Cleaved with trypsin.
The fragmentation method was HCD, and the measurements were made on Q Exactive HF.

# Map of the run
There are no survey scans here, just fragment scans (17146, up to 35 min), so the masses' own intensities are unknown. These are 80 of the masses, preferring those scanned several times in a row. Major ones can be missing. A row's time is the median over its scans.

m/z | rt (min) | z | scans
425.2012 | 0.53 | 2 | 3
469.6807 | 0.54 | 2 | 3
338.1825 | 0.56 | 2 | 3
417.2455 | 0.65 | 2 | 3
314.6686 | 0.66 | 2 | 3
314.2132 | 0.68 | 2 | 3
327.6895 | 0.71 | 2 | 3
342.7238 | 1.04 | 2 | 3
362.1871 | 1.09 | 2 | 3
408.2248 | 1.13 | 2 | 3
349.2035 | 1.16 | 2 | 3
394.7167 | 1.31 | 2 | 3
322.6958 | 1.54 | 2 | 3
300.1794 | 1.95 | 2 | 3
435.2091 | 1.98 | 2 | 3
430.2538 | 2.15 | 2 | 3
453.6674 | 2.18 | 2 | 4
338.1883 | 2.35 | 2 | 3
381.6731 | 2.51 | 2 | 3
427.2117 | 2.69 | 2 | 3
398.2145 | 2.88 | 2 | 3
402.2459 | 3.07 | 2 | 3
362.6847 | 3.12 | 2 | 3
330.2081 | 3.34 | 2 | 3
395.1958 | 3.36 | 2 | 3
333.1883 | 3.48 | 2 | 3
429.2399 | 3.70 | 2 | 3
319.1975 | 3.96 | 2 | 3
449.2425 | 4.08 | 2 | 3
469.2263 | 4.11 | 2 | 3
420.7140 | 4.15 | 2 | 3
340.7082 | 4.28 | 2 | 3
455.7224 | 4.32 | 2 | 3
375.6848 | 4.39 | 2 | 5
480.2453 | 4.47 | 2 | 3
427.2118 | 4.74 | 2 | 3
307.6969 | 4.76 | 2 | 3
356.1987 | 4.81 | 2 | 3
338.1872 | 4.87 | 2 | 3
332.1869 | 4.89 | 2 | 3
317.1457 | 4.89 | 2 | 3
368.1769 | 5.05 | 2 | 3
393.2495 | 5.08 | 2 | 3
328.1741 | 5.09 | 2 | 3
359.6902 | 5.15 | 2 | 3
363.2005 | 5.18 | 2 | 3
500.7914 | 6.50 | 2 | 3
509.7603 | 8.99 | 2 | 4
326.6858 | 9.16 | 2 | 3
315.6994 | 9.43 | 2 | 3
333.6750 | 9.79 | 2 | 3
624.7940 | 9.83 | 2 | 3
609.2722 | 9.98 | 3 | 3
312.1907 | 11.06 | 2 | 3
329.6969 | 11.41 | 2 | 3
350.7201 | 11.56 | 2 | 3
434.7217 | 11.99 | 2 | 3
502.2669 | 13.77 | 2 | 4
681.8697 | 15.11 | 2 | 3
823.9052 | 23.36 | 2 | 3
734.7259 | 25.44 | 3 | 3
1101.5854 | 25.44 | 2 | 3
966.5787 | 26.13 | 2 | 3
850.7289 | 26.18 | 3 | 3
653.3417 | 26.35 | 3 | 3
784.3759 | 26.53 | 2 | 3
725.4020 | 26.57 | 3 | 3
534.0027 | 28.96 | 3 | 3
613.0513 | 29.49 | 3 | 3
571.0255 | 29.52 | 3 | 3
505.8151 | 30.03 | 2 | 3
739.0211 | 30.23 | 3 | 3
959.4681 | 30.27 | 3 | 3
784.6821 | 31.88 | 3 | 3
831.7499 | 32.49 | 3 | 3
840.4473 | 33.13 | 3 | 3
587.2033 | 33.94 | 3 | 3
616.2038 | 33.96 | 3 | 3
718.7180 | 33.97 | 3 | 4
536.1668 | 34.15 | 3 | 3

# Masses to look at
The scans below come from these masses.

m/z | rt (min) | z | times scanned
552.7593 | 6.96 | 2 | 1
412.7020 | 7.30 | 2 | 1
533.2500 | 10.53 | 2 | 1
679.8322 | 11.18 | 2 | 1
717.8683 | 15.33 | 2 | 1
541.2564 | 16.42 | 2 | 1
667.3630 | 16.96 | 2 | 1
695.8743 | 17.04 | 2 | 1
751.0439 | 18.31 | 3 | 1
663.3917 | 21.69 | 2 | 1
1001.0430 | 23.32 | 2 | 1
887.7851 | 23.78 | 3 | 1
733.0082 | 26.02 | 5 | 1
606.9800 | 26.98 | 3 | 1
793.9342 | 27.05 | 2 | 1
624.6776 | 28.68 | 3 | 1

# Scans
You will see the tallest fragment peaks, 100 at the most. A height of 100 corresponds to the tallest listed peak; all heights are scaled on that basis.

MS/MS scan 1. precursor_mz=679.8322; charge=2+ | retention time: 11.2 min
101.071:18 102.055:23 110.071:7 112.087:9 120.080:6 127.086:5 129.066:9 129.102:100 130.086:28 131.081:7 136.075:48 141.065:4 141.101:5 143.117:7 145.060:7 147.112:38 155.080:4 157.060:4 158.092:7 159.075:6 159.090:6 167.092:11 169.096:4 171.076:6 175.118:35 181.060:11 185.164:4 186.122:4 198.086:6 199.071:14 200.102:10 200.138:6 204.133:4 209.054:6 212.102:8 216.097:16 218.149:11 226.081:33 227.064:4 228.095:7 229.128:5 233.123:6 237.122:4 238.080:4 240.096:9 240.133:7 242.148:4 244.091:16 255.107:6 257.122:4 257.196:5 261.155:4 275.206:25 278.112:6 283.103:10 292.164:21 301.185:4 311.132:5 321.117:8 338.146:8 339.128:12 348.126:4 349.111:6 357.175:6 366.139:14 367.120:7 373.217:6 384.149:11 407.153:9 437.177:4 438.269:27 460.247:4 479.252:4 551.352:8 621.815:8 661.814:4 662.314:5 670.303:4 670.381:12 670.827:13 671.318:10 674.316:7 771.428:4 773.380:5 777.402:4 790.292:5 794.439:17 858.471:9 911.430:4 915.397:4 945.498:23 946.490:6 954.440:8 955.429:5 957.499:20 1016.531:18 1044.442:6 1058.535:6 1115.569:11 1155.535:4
Interpretation: ENGTYNEIYKK
Match confidence: very high
Marked peaks:
* 147.11 = y_1
* 275.21 = y_2
* 438.27 = y_3
* 551.35 = y_4
* 794.44 = y_6
* 957.50 = y_7
* 479.25 = y_7++
* 1115.57 = y_9
* 244.09 = b_2
* 129.10 = y_1-H2O
* 130.09 = y_1-NH3
* 257.20 = y_2-H2O
* 777.40 = y_6-NH3
* 226.08 = b_2-H2O
* 227.06 = b_2-NH3
* 283.10 = b_3-H2O
* 384.15 = b_4-H2O
* 790.29 = b_7-H2O
* 102.06 = a_1
* 216.10 = a_2
* 670.83 = p-H2O++
* 671.32 = p-NH3++
* 357.18 = internal-NEI
* 407.15 = internal-YNE
* 136.08 = immonium Y

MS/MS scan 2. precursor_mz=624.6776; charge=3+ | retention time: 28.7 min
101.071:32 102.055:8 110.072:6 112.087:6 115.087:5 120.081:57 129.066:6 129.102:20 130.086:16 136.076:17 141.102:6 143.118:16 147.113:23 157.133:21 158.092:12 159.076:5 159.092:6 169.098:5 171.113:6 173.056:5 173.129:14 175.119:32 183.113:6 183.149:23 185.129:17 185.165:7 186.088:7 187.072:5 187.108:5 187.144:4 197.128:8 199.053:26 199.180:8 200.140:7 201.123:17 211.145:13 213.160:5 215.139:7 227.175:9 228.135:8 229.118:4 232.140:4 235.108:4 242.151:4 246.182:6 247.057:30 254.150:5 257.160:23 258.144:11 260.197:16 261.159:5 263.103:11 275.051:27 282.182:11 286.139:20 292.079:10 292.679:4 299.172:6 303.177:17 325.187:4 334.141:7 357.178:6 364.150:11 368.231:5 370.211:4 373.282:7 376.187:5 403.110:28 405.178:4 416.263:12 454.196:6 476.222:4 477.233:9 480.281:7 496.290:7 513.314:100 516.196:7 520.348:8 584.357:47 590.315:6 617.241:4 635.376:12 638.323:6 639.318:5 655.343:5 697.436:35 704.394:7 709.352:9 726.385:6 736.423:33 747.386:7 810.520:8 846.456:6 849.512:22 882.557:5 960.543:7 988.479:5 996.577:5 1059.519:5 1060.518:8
Interpretation: DGLANLAAFDALLAPIAGR via the M+3 peak
Match confidence: high
Marked peaks:
* 175.12 = y_1
* 232.14 = y_2
* 303.18 = y_3
* 416.26 = y_4
* 513.31 = y_5
* 257.16 = y_5++
* 584.36 = y_6
* 292.68 = y_6++
* 697.44 = y_7
* 810.52 = y_8
* 996.58 = y_10
* 173.06 = b_2
* 286.14 = b_3
* 357.18 = b_4
* 655.34 = b_7
* 726.39 = b_8
* 988.48 = b_10
* 1059.52 = b_11
* 158.09 = y_1-NH3
* 496.29 = y_5-NH3
* 454.20 = b_5-NH3
* 638.32 = b_7-NH3
* 709.35 = b_8-NH3
* 258.14 = a_3
* 242.15 = internal-GLA
* 282.18 = internal-LAP
* 299.17 = internal-LAN
* 334.14 = internal-AFD
* 370.21 = internal-ANLA
* 405.18 = internal-AAFD
* 112.09 = immonium R-NH3
* 120.08 = immonium F
* 1060.52 = b_11 isotope

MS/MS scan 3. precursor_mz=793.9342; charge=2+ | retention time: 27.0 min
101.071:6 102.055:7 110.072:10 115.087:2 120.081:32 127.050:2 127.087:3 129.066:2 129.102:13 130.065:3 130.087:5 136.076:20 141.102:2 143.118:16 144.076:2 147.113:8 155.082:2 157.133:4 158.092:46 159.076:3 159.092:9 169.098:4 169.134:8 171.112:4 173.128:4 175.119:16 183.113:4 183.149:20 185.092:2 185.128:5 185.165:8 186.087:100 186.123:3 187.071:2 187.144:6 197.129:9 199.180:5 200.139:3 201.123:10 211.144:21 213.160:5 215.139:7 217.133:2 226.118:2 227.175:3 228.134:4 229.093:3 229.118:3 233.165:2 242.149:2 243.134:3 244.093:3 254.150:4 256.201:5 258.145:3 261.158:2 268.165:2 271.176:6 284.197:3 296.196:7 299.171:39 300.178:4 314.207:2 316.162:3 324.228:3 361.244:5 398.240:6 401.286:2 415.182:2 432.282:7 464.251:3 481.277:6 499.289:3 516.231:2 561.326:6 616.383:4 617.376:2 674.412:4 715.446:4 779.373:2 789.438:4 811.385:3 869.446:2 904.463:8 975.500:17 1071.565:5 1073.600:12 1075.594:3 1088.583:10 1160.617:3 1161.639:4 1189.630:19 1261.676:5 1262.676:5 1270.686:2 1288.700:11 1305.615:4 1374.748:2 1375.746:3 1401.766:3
Interpretation: (cam)-GAIVTLADDIEATLK
Match confidence: moderate
Marked peaks:
* 147.11 = y_1
* 361.24 = y_3
* 432.28 = y_4
* 561.33 = y_5
* 674.41 = y_6
* 789.44 = y_7
* 904.46 = y_8
* 975.50 = y_9
* 1088.58 = y_10
* 1189.63 = y_11
* 1288.70 = y_12
* 186.09 = b_2
* 299.17 = b_3
* 398.24 = b_4
* 499.29 = b_5
* 129.10 = y_1-H2O
* 130.09 = y_1-NH3
* 1071.57 = y_10-NH3
* 1270.69 = y_12-H2O
* 481.28 = b_5-H2O
* 158.09 = a_2
* 271.18 = a_3
* 157.13 = internal-AI-CO
* 159.08 = internal-AD-CO
* 173.13 = internal-VT-CO
* 183.11 = internal-VT-H2O
* 185.13 = internal-AI
* 185.17 = internal-IV-CO
* 187.07 = internal-AD
* 187.14 = internal-TL-CO
* 197.13 = internal-TL-H2O
* 201.12 = internal-VT
* 213.16 = internal-IV
* 215.14 = internal-TL
* 229.12 = internal-DI
* 243.13 = internal-IE
* 284.20 = internal-AIV
* 296.20 = internal-IVT-H2O
* 314.21 = internal-IVT
* 415.18 = internal-LADD
* 102.06 = immonium E

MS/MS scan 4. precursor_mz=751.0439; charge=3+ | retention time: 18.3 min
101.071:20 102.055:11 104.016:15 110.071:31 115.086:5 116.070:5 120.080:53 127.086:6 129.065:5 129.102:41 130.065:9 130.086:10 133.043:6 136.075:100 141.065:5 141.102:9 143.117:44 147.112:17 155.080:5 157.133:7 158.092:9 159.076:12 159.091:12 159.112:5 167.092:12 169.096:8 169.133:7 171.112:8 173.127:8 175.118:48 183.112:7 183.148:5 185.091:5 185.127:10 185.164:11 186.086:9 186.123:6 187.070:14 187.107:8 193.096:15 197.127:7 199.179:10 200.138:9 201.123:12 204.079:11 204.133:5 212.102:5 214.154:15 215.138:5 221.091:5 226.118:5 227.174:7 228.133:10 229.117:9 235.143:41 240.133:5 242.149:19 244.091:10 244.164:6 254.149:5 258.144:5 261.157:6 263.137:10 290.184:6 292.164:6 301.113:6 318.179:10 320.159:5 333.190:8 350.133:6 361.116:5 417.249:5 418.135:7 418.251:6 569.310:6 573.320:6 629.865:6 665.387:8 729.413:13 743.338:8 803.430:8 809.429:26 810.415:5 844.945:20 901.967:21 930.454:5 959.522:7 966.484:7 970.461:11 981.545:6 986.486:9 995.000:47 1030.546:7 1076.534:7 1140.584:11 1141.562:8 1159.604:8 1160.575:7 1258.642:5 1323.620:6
Interpretation: VYGENAC(cam)QALFASRPEAIVR
Match confidence: very high
Marked peaks:
* 175.12 = y_1
* 573.32 = y_10++
* 629.87 = y_11++
* 665.39 = y_12++
* 729.41 = y_13++
* 809.43 = y_14++
* 844.95 = y_15++
* 901.97 = y_16++
* 966.48 = y_17++
* 995.00 = y_18++
* 1076.53 = y_19++
* 263.14 = b_2
* 320.16 = b_3
* 158.09 = y_1-NH3
* 981.55 = y_9-NH3
* 986.49 = y_18-NH3++
* 235.14 = a_2
* 292.16 = a_3
* 301.11 = internal-GEN
* 350.13 = internal-YGE
* 101.07 = immonium Q
* 102.06 = immonium E
* 120.08 = immonium F
* 133.04 = immonium C(cam)
* 136.08 = immonium Y

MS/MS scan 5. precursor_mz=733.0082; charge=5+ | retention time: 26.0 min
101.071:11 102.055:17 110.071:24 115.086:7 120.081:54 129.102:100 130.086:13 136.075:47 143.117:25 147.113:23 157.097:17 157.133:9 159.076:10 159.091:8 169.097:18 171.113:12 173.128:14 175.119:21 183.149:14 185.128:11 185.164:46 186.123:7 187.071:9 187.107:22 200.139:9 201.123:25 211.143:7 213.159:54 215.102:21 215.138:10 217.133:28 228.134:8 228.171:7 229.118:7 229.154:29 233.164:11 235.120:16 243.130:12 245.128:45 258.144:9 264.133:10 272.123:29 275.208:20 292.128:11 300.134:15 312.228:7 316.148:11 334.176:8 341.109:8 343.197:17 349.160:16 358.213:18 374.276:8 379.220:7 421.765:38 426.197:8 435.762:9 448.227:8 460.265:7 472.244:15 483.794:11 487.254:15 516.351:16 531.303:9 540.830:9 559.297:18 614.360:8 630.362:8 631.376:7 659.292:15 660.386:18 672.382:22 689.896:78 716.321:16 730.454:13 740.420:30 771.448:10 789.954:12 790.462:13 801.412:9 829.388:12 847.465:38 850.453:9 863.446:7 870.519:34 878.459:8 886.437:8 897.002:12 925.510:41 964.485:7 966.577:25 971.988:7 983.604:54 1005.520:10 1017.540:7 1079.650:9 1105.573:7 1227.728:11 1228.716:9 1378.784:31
Interpretation: LVVPHNPIIPFIEGDGIGVDVTPAMIHVVDAAVKK
Match confidence: very high
Marked peaks:
* 147.11 = y_1
* 275.21 = y_2
* 374.28 = y_3
* 516.35 = y_5
* 631.38 = y_6
* 966.58 = y_9
* 483.79 = y_9++
* 1079.65 = y_10
* 1378.78 = y_13
* 689.90 = y_13++
* 460.27 = y_13+++
* 740.42 = y_14++
* 789.95 = y_15++
* 847.47 = y_16++
* 897.00 = y_17++
* 925.51 = y_18++
* 213.16 = b_2
* 312.23 = b_3
* 660.39 = b_6
* 379.22 = b_7++
* 870.52 = b_8
* 435.76 = b_8++
* 983.60 = b_9
* 540.83 = b_10++
* 1227.73 = b_11
* 614.36 = b_11++
* 129.10 = y_1-H2O
* 130.09 = y_1-NH3
* 185.16 = a_2
* 143.12 = internal-GI-CO
* 157.10 = internal-GV
* 159.08 = internal-EG-CO
* 169.10 = internal-PA
* 171.11 = internal-GI
* 173.13 = internal-VT-CO
* 183.15 = internal-PI-CO
* 187.07 = internal-EG
* 187.11 = internal-VD-CO
* 201.12 = internal-VT
* 211.14 = internal-PI
* 215.10 = internal-VD
* 217.13 = internal-PF-CO
* 228.13 = internal-GIG
* 228.17 = internal-VK
* 235.12 = internal-PH
* 245.13 = internal-PF
* 272.12 = internal-GVD
* 316.15 = internal-DVT
* 349.16 = internal-PHN
* 358.21 = internal-IPF
* 448.23 = internal-VPHN
* 487.25 = internal-PFIE
* 559.30 = internal-PHNPI
* 672.38 = internal-PHNPII
* 102.06 = immonium E
* 110.07 = immonium H
* 120.08 = immonium F
* 790.46 = y_15++ isotope

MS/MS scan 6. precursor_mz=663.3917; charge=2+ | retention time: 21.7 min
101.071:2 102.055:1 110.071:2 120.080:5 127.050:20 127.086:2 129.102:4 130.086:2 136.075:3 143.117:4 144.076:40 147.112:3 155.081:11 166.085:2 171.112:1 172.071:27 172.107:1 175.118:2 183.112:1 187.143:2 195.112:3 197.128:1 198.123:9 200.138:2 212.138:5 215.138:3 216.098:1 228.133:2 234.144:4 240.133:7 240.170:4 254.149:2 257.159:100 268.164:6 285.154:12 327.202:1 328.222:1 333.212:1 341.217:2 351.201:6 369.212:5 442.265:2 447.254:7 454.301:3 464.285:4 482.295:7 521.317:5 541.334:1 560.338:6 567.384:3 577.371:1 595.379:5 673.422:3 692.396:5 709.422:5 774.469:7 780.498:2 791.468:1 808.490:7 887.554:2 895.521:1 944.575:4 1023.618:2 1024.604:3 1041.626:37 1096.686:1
Interpretation: (cam)-NIPGITLLNVSK
Match confidence: high
Marked peaks:
* 147.11 = y_1
* 234.14 = y_2
* 333.21 = y_3
* 447.25 = y_4
* 560.34 = y_5
* 673.42 = y_6
* 774.47 = y_7
* 887.55 = y_8
* 944.58 = y_9
* 1041.63 = y_10
* 521.32 = y_10++
* 172.07 = b_1
* 285.15 = b_2
* 129.10 = y_1-H2O
* 130.09 = y_1-NH3
* 1023.62 = y_10-H2O
* 1024.60 = y_10-NH3
* 144.08 = a_1
* 257.16 = a_2
* 127.09 = internal-PG-CO
* 143.12 = internal-GI-CO
* 155.08 = internal-PG
* 171.11 = internal-GI
* 187.14 = internal-IT-CO
* 197.13 = internal-IT-H2O
* 200.14 = internal-LN-CO
* 215.14 = internal-IT
* 228.13 = internal-LN
* 268.16 = internal-IPG
* 327.20 = internal-LNV
* 328.22 = internal-ITL
* 341.22 = internal-LLN
* 369.21 = internal-PGIT
* 442.27 = internal-TLLN
* 482.30 = internal-PGITL
* 595.38 = internal-PGITLL

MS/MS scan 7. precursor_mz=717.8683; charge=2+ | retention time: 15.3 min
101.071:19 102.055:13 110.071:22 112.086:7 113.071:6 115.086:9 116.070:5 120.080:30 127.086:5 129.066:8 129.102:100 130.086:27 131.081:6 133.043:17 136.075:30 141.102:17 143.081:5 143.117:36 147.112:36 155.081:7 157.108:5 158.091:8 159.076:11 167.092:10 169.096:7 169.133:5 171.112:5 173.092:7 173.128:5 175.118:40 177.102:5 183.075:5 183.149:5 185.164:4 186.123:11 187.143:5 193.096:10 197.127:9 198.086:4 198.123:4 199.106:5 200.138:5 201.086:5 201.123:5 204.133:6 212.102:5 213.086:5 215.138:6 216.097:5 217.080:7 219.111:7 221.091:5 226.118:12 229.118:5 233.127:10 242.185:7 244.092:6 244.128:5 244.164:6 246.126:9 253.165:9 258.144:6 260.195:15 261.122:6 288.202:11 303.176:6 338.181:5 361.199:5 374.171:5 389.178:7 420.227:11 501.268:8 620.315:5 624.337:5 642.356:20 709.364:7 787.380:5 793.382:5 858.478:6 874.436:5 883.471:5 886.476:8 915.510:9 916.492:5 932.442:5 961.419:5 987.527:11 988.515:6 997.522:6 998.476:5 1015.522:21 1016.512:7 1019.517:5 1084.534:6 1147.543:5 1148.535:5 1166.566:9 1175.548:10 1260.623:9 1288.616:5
Interpretation: RVVEGTPFEC(cam)LK
Match confidence: high
Marked peaks:
* 147.11 = y_1
* 260.20 = y_2
* 420.23 = y_3
* 793.38 = y_6
* 642.36 = b_6
* 886.48 = b_8
* 1015.52 = b_9
* 1175.55 = b_10
* 1288.62 = b_11
* 129.10 = y_1-H2O
* 130.09 = y_1-NH3
* 242.19 = y_2-H2O
* 1260.62 = y_11-H2O
* 624.34 = b_6-H2O
* 361.20 = b_7-H2O++
* 997.52 = b_9-H2O
* 998.48 = b_9-NH3
* 858.48 = a_8
* 987.53 = a_9
* 709.36 = p-NH3++
* 374.17 = internal-PFE
* 102.06 = immonium E
* 112.09 = immonium R-NH3
* 120.08 = immonium F
* 133.04 = immonium C(cam)

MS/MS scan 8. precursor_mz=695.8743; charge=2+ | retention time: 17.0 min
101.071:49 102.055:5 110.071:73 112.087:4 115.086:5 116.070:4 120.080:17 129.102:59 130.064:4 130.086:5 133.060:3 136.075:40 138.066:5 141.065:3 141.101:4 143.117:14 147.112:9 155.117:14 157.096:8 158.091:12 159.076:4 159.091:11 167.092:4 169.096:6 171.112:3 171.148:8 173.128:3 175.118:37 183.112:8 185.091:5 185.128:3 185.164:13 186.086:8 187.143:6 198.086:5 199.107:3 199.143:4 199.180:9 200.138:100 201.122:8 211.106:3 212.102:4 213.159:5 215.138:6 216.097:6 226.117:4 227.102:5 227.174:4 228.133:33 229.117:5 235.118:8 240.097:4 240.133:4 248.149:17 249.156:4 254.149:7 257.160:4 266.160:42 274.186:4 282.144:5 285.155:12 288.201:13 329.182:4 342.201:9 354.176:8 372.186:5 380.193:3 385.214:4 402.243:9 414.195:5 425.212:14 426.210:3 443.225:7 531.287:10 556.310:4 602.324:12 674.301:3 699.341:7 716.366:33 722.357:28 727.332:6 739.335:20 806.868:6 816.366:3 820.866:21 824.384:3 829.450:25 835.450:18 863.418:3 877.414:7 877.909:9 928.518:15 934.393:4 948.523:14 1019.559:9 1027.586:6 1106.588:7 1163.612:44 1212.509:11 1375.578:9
Interpretation: (cam)-AVGSALIGQNFTR
Match confidence: moderate
Marked peaks:
* 175.12 = y_1
* 722.36 = y_6
* 948.52 = y_8
* 1019.56 = y_9
* 1106.59 = y_10
* 1163.61 = y_11
* 228.13 = b_2
* 285.16 = b_3
* 372.19 = b_4
* 443.23 = b_5
* 556.31 = b_6
* 158.09 = y_1-NH3
* 354.18 = b_4-H2O
* 425.21 = b_5-H2O
* 101.07 = a_1
* 200.14 = a_2
* 257.16 = a_3
* 198.09 = internal-GSA-H2O
* 216.10 = internal-GSA
* 329.18 = internal-GSAL
* 112.09 = immonium R-NH3
* 120.08 = immonium F

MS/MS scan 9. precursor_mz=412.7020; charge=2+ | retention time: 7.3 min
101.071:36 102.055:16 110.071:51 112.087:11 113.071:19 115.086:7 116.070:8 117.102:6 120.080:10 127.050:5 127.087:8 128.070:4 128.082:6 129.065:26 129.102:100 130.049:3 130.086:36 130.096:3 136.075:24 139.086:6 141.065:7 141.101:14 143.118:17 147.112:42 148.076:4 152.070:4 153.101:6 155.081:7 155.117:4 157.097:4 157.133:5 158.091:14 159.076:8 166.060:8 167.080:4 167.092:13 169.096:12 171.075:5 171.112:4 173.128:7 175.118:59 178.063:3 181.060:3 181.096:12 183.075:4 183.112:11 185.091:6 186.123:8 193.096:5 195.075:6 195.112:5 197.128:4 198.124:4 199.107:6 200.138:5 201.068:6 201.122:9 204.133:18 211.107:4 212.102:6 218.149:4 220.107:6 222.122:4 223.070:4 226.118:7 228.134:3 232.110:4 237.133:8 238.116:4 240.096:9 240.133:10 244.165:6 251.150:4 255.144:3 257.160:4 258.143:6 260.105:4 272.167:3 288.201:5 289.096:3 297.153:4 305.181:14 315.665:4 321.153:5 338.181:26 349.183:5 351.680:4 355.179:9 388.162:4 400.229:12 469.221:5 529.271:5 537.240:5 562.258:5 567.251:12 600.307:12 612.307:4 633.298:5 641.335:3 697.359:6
Interpretation: no confident match

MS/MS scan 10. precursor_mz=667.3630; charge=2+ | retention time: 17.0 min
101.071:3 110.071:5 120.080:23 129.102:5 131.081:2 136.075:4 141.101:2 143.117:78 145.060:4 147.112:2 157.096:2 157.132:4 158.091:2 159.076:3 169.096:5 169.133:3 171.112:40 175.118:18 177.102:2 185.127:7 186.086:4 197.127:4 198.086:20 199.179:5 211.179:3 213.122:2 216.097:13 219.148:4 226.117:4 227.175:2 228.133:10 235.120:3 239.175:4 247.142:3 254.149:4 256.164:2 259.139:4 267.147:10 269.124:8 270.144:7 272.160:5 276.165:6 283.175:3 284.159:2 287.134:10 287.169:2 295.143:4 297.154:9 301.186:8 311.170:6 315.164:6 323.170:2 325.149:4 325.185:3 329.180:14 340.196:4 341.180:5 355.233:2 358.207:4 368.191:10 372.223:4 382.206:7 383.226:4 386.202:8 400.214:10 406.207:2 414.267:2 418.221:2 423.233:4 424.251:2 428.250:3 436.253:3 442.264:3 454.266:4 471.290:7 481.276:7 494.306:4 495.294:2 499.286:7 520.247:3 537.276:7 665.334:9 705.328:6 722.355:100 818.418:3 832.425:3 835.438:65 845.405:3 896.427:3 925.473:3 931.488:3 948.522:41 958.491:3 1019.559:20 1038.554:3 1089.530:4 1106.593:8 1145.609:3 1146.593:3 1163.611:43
Interpretation: AVGSALIGQNFTR
Match confidence: very high
Marked peaks:
* 175.12 = y_1
* 276.17 = y_2
* 423.23 = y_3
* 537.28 = y_4
* 665.33 = y_5
* 722.36 = y_6
* 835.44 = y_7
* 418.22 = y_7++
* 948.52 = y_8
* 1019.56 = y_9
* 1106.59 = y_10
* 1163.61 = y_11
* 171.11 = b_2
* 228.13 = b_3
* 315.16 = b_4
* 386.20 = b_5
* 499.29 = b_6
* 158.09 = y_1-NH3
* 259.14 = y_2-NH3
* 406.21 = y_3-NH3
* 520.25 = y_4-NH3
* 705.33 = y_6-NH3
* 818.42 = y_7-NH3
* 931.49 = y_8-NH3
* 1145.61 = y_11-H2O
* 1146.59 = y_11-NH3
* 297.15 = b_4-H2O
* 368.19 = b_5-H2O
* 481.28 = b_6-H2O
* 143.12 = a_2
* 287.17 = a_4
* 358.21 = a_5
* 471.29 = a_6
* 129.10 = internal-VG-CO
* 131.08 = internal-SA-CO
* 145.06 = internal-GS
* 157.10 = internal-VG
* 157.13 = internal-AL-CO
* 159.08 = internal-SA
* 185.13 = internal-AL
* 186.09 = internal-GQ
* 198.09 = internal-GSA-H2O
* 199.18 = internal-LI-CO
* 216.10 = internal-GSA
* 227.18 = internal-LI
* 254.15 = internal-SAL-H2O
* 272.16 = internal-SAL
* 329.18 = internal-GSAL
* 355.23 = internal-ALIG
* 101.07 = immonium Q
* 120.08 = immonium F

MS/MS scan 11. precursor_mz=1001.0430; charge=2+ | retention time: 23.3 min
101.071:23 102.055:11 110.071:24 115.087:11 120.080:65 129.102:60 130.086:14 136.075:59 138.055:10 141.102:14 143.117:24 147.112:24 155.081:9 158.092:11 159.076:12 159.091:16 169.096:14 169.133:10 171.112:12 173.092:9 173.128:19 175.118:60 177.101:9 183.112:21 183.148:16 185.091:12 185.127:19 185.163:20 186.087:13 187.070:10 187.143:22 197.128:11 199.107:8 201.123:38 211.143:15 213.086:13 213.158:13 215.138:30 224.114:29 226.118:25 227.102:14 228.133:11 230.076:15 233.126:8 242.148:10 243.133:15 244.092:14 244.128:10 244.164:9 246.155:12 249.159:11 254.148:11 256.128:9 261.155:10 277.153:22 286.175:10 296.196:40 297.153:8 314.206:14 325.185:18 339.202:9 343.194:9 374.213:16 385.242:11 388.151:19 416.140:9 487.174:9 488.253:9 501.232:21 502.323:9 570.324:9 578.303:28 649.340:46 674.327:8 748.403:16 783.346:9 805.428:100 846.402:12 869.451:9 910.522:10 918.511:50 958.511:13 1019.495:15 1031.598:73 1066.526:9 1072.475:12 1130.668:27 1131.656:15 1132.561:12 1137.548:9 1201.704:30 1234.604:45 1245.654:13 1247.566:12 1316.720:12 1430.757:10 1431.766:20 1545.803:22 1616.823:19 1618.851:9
Interpretation: VTIAADNDAVLLGVAGFQAR
Match confidence: very high
Marked peaks:
* 175.12 = y_1
* 246.16 = y_2
* 374.21 = y_3
* 578.30 = y_5
* 649.34 = y_6
* 748.40 = y_7
* 805.43 = y_8
* 918.51 = y_9
* 1031.60 = y_10
* 1130.67 = y_11
* 1201.70 = y_12
* 1316.72 = y_13
* 1430.76 = y_14
* 1545.80 = y_15
* 1616.82 = y_16
* 201.12 = b_2
* 314.21 = b_3
* 385.24 = b_4
* 158.09 = y_1-NH3
* 183.11 = b_2-H2O
* 296.20 = b_3-H2O
* 783.35 = b_8-NH3
* 1066.53 = b_11-NH3
* 173.13 = a_2
* 228.13 = internal-GVA
* 286.18 = internal-TIA
* 416.14 = internal-ADND
* 101.07 = immonium Q
* 120.08 = immonium F

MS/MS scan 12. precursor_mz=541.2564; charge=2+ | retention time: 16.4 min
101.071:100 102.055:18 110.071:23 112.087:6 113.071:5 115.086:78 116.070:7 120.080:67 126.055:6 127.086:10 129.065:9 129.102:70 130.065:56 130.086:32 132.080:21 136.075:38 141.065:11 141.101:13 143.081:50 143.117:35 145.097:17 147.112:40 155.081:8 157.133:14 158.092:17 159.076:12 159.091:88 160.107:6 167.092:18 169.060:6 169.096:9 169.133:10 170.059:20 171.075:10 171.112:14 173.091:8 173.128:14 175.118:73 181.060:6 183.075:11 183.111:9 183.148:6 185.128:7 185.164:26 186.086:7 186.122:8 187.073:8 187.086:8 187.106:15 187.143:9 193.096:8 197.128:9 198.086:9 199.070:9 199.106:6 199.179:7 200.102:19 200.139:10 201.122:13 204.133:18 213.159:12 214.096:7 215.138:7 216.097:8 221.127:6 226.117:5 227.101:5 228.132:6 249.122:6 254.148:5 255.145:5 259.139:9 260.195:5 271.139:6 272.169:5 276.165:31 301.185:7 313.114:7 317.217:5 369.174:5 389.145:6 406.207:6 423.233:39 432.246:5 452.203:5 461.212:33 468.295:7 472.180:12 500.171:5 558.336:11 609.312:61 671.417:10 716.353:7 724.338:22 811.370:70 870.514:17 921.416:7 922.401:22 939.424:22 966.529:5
Interpretation: AAQSDWFTR
Match confidence: very high
Marked peaks:
* 175.12 = y_1
* 276.17 = y_2
* 423.23 = y_3
* 609.31 = y_4
* 724.34 = y_5
* 811.37 = y_6
* 939.42 = y_7
* 143.08 = b_2
* 271.14 = b_3
* 158.09 = y_1-NH3
* 259.14 = y_2-NH3
* 406.21 = y_3-NH3
* 921.42 = y_7-H2O
* 922.40 = y_7-NH3
* 461.21 = y_7-H2O++
* 115.09 = a_2
* 389.15 = internal-SDW
* 101.07 = immonium Q
* 112.09 = immonium R-NH3
* 120.08 = immonium F
* 159.09 = immonium W

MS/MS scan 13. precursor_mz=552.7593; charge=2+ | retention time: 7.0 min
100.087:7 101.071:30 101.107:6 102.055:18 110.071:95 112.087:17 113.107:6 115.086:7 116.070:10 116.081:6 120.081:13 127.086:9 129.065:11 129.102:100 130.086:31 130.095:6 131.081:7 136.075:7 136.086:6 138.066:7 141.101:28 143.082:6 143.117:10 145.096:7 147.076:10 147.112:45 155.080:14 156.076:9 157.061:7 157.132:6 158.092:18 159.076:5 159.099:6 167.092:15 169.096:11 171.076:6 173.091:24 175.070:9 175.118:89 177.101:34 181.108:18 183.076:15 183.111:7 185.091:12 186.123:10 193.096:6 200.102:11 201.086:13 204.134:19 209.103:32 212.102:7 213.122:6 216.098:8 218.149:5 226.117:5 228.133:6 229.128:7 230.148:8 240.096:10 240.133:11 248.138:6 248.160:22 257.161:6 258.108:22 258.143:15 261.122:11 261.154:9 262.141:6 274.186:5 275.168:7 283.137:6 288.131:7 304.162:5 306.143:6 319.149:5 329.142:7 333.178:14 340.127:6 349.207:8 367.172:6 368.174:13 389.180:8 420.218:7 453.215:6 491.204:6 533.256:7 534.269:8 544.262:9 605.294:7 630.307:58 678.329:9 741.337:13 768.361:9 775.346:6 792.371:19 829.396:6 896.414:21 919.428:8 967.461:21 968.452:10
Interpretation: HAQYNAASSR
Match confidence: high
Marked peaks:
* 175.12 = y_1
* 420.22 = y_4
* 605.29 = y_6
* 768.36 = y_7
* 896.41 = y_8
* 967.46 = y_9
* 209.10 = b_2
* 158.09 = y_1-NH3
* 319.15 = b_3-H2O
* 181.11 = a_2
* 101.07 = immonium Q
* 110.07 = immonium H
* 112.09 = immonium R-NH3
* 136.08 = immonium Y

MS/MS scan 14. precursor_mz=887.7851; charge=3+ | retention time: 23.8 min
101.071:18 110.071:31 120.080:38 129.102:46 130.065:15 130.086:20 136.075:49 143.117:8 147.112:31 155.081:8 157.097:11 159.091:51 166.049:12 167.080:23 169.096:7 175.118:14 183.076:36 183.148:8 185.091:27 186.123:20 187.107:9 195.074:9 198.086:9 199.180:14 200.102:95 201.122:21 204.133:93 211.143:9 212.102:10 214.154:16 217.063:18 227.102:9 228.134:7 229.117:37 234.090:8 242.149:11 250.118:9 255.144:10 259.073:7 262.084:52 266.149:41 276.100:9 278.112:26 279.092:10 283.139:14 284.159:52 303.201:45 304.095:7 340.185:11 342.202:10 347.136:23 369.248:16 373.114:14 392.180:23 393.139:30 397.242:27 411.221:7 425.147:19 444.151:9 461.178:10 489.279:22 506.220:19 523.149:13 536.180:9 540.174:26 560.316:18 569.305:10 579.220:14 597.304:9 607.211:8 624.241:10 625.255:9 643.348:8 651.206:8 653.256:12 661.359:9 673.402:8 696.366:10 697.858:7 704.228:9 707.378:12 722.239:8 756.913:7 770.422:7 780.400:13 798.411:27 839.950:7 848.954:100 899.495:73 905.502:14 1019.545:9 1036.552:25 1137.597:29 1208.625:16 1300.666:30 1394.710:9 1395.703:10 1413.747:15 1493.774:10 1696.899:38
Interpretation: AQM(ox)NYDLIPSVIYTHPEIAWVGK
Match confidence: very high
Marked peaks:
* 147.11 = y_1
* 204.13 = y_2
* 303.20 = y_3
* 489.28 = y_4
* 560.32 = y_5
* 673.40 = y_6
* 899.50 = y_8
* 1036.55 = y_9
* 1137.60 = y_10
* 569.31 = y_10++
* 1300.67 = y_11
* 1413.75 = y_12
* 707.38 = y_12++
* 756.91 = y_13++
* 1696.90 = y_15
* 848.95 = y_15++
* 905.50 = y_16++
* 1019.55 = y_18++
* 200.10 = b_2
* 347.14 = b_3
* 461.18 = b_4
* 624.24 = b_5
* 129.10 = y_1-H2O
* 130.09 = y_1-NH3
* 186.12 = y_2-H2O
* 187.11 = y_2-NH3
* 839.95 = y_15-H2O++
* 183.08 = b_2-NH3
* 283.14 = b_3-CH4SO
* 444.15 = b_4-NH3
* 607.21 = b_5-NH3
* 722.24 = b_6-NH3
* 157.10 = internal-VG
* 167.08 = internal-PS-H2O
* 183.15 = internal-IP-CO
* 185.09 = internal-PS
* 201.12 = internal-DL-CO
* 211.14 = internal-IP
* 227.10 = internal-PE
* 229.12 = internal-DL
* 234.09 = internal-M(ox)N-CO
* 250.12 = internal-NY-CO
* 262.08 = internal-M(ox)N
* 266.15 = internal-PSV-H2O
* 276.10 = internal-QM(ox)
* 278.11 = internal-NY
* 284.16 = internal-PSV
* 340.19 = internal-PEI
* 342.20 = internal-DLI
* 392.18 = internal-YDL
* 393.14 = internal-NYD
* 397.24 = internal-IPSV
* 411.22 = internal-PEIA
* 425.15 = internal-M(ox)NY
* 506.22 = internal-NYDL
* 540.17 = internal-M(ox)NYD
* 597.30 = internal-PEIAW
* 696.37 = internal-PEIAWV
* 101.07 = immonium Q
* 110.07 = immonium H
* 136.08 = immonium Y
* 159.09 = immonium W

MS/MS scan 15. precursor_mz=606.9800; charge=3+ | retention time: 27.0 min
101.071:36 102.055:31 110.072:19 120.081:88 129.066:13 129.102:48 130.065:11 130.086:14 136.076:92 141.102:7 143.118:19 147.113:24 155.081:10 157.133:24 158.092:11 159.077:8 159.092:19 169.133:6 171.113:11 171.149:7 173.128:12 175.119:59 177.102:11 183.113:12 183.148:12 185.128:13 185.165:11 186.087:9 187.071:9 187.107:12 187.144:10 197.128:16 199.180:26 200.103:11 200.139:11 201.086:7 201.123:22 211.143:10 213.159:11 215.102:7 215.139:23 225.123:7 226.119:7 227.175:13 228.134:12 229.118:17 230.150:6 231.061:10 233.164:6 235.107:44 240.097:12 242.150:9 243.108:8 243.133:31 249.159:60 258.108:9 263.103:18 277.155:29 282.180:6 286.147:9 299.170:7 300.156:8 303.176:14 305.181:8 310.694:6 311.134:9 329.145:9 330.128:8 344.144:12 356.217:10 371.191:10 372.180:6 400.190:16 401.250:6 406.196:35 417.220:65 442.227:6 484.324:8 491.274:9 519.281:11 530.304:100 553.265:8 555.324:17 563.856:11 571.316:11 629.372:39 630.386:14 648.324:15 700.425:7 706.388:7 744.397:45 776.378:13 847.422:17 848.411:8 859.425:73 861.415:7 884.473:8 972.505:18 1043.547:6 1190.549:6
Interpretation: YLELEQALDDVINQR
Match confidence: very high
Marked peaks:
* 175.12 = y_1
* 303.18 = y_2
* 417.22 = y_3
* 530.30 = y_4
* 629.37 = y_5
* 744.40 = y_6
* 859.43 = y_7
* 972.51 = y_8
* 1043.55 = y_9
* 277.16 = b_2
* 406.20 = b_3
* 519.28 = b_4
* 648.32 = b_5
* 776.38 = b_6
* 847.42 = b_7
* 1190.55 = b_10
* 158.09 = y_1-NH3
* 286.15 = y_2-NH3
* 400.19 = y_3-NH3
* 249.16 = a_2
* 157.13 = internal-AL-CO
* 185.13 = internal-AL
* 185.17 = internal-VI-CO
* 187.11 = internal-DV-CO
* 200.10 = internal-QA
* 200.14 = internal-IN-CO
* 201.12 = internal-LD-CO
* 213.16 = internal-VI
* 215.10 = internal-DV
* 215.14 = internal-LE-CO
* 225.12 = internal-LE-H2O
* 228.13 = internal-IN
* 229.12 = internal-LD
* 231.06 = internal-DD
* 240.10 = internal-EQ-H2O
* 243.11 = internal-NQ
* 243.13 = internal-LE
* 258.11 = internal-EQ
* 300.16 = internal-ALD
* 311.13 = internal-EQA-H2O
* 329.15 = internal-EQA
* 330.13 = internal-DDV
* 344.14 = internal-LDD
* 356.22 = internal-LEL
* 371.19 = internal-LEQ
* 442.23 = internal-LEQA
* 101.07 = immonium Q
* 102.06 = immonium E
* 136.08 = immonium Y

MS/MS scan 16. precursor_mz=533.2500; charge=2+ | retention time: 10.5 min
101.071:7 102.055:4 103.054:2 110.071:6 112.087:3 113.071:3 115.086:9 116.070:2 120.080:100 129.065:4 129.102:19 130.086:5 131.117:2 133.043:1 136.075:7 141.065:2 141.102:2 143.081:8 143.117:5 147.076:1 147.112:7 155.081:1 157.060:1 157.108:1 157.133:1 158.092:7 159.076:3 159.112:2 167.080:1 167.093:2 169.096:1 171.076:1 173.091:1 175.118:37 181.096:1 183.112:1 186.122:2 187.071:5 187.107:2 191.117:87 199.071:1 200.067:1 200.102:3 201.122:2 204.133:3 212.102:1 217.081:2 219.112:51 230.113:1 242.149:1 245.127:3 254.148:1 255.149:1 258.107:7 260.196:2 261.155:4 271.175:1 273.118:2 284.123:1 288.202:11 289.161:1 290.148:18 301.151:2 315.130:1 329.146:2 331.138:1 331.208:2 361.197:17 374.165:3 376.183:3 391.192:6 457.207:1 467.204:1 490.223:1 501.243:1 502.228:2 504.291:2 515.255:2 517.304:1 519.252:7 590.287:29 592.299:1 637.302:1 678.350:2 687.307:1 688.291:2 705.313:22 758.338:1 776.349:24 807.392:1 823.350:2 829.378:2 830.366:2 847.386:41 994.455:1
Interpretation: AFAADAQTDR
Match confidence: very high
Marked peaks:
* 175.12 = y_1
* 391.19 = y_3
* 519.25 = y_4
* 590.29 = y_5
* 705.31 = y_6
* 847.39 = y_8
* 994.46 = y_9
* 219.11 = b_2
* 290.15 = b_3
* 776.35 = b_8
* 157.11 = y_1-H2O
* 158.09 = y_1-NH3
* 273.12 = y_2-NH3
* 374.17 = y_3-NH3
* 501.24 = y_4-H2O
* 502.23 = y_4-NH3
* 687.31 = y_6-H2O
* 688.29 = y_6-NH3
* 829.38 = y_8-H2O
* 830.37 = y_8-NH3
* 758.34 = b_8-H2O
* 191.12 = a_2
* 115.09 = internal-AA-CO
* 143.08 = internal-AA
* 159.08 = internal-AD-CO
* 187.07 = internal-AD
* 199.07 = internal-TD-H2O
* 200.10 = internal-AQ
* 212.10 = internal-QT-H2O
* 217.08 = internal-TD
* 230.11 = internal-QT
* 258.11 = internal-AAD
* 301.15 = internal-AQT
* 315.13 = internal-DAQ
* 329.15 = internal-AADA
* 101.07 = immonium Q
* 112.09 = immonium R-NH3
* 120.08 = immonium F

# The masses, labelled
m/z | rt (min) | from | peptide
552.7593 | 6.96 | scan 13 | HAQYNAASSR
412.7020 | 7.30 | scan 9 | no label
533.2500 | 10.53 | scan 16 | AFAADAQTDR
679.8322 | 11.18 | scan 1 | ENGTYNEIYKK
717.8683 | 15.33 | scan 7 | RVVEGTPFEC(cam)LK
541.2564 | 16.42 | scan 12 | AAQSDWFTR
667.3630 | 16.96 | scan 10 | AVGSALIGQNFTR
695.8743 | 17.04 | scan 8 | (cam)-AVGSALIGQNFTR (uncertain)
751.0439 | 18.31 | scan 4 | VYGENAC(cam)QALFASRPEAIVR
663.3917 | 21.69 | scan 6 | (cam)-NIPGITLLNVSK
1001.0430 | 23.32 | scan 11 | VTIAADNDAVLLGVAGFQAR
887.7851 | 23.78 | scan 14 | AQM(ox)NYDLIPSVIYTHPEIAWVGK
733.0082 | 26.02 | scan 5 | LVVPHNPIIPFIEGDGIGVDVTPAMIHVVDAAVKK
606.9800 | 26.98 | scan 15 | YLELEQALDDVINQR
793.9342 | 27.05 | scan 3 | (cam)-GAIVTLADDIEATLK (uncertain)
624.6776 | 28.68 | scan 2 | DGLANLAAFDALLAPIAGR via the M+3 peak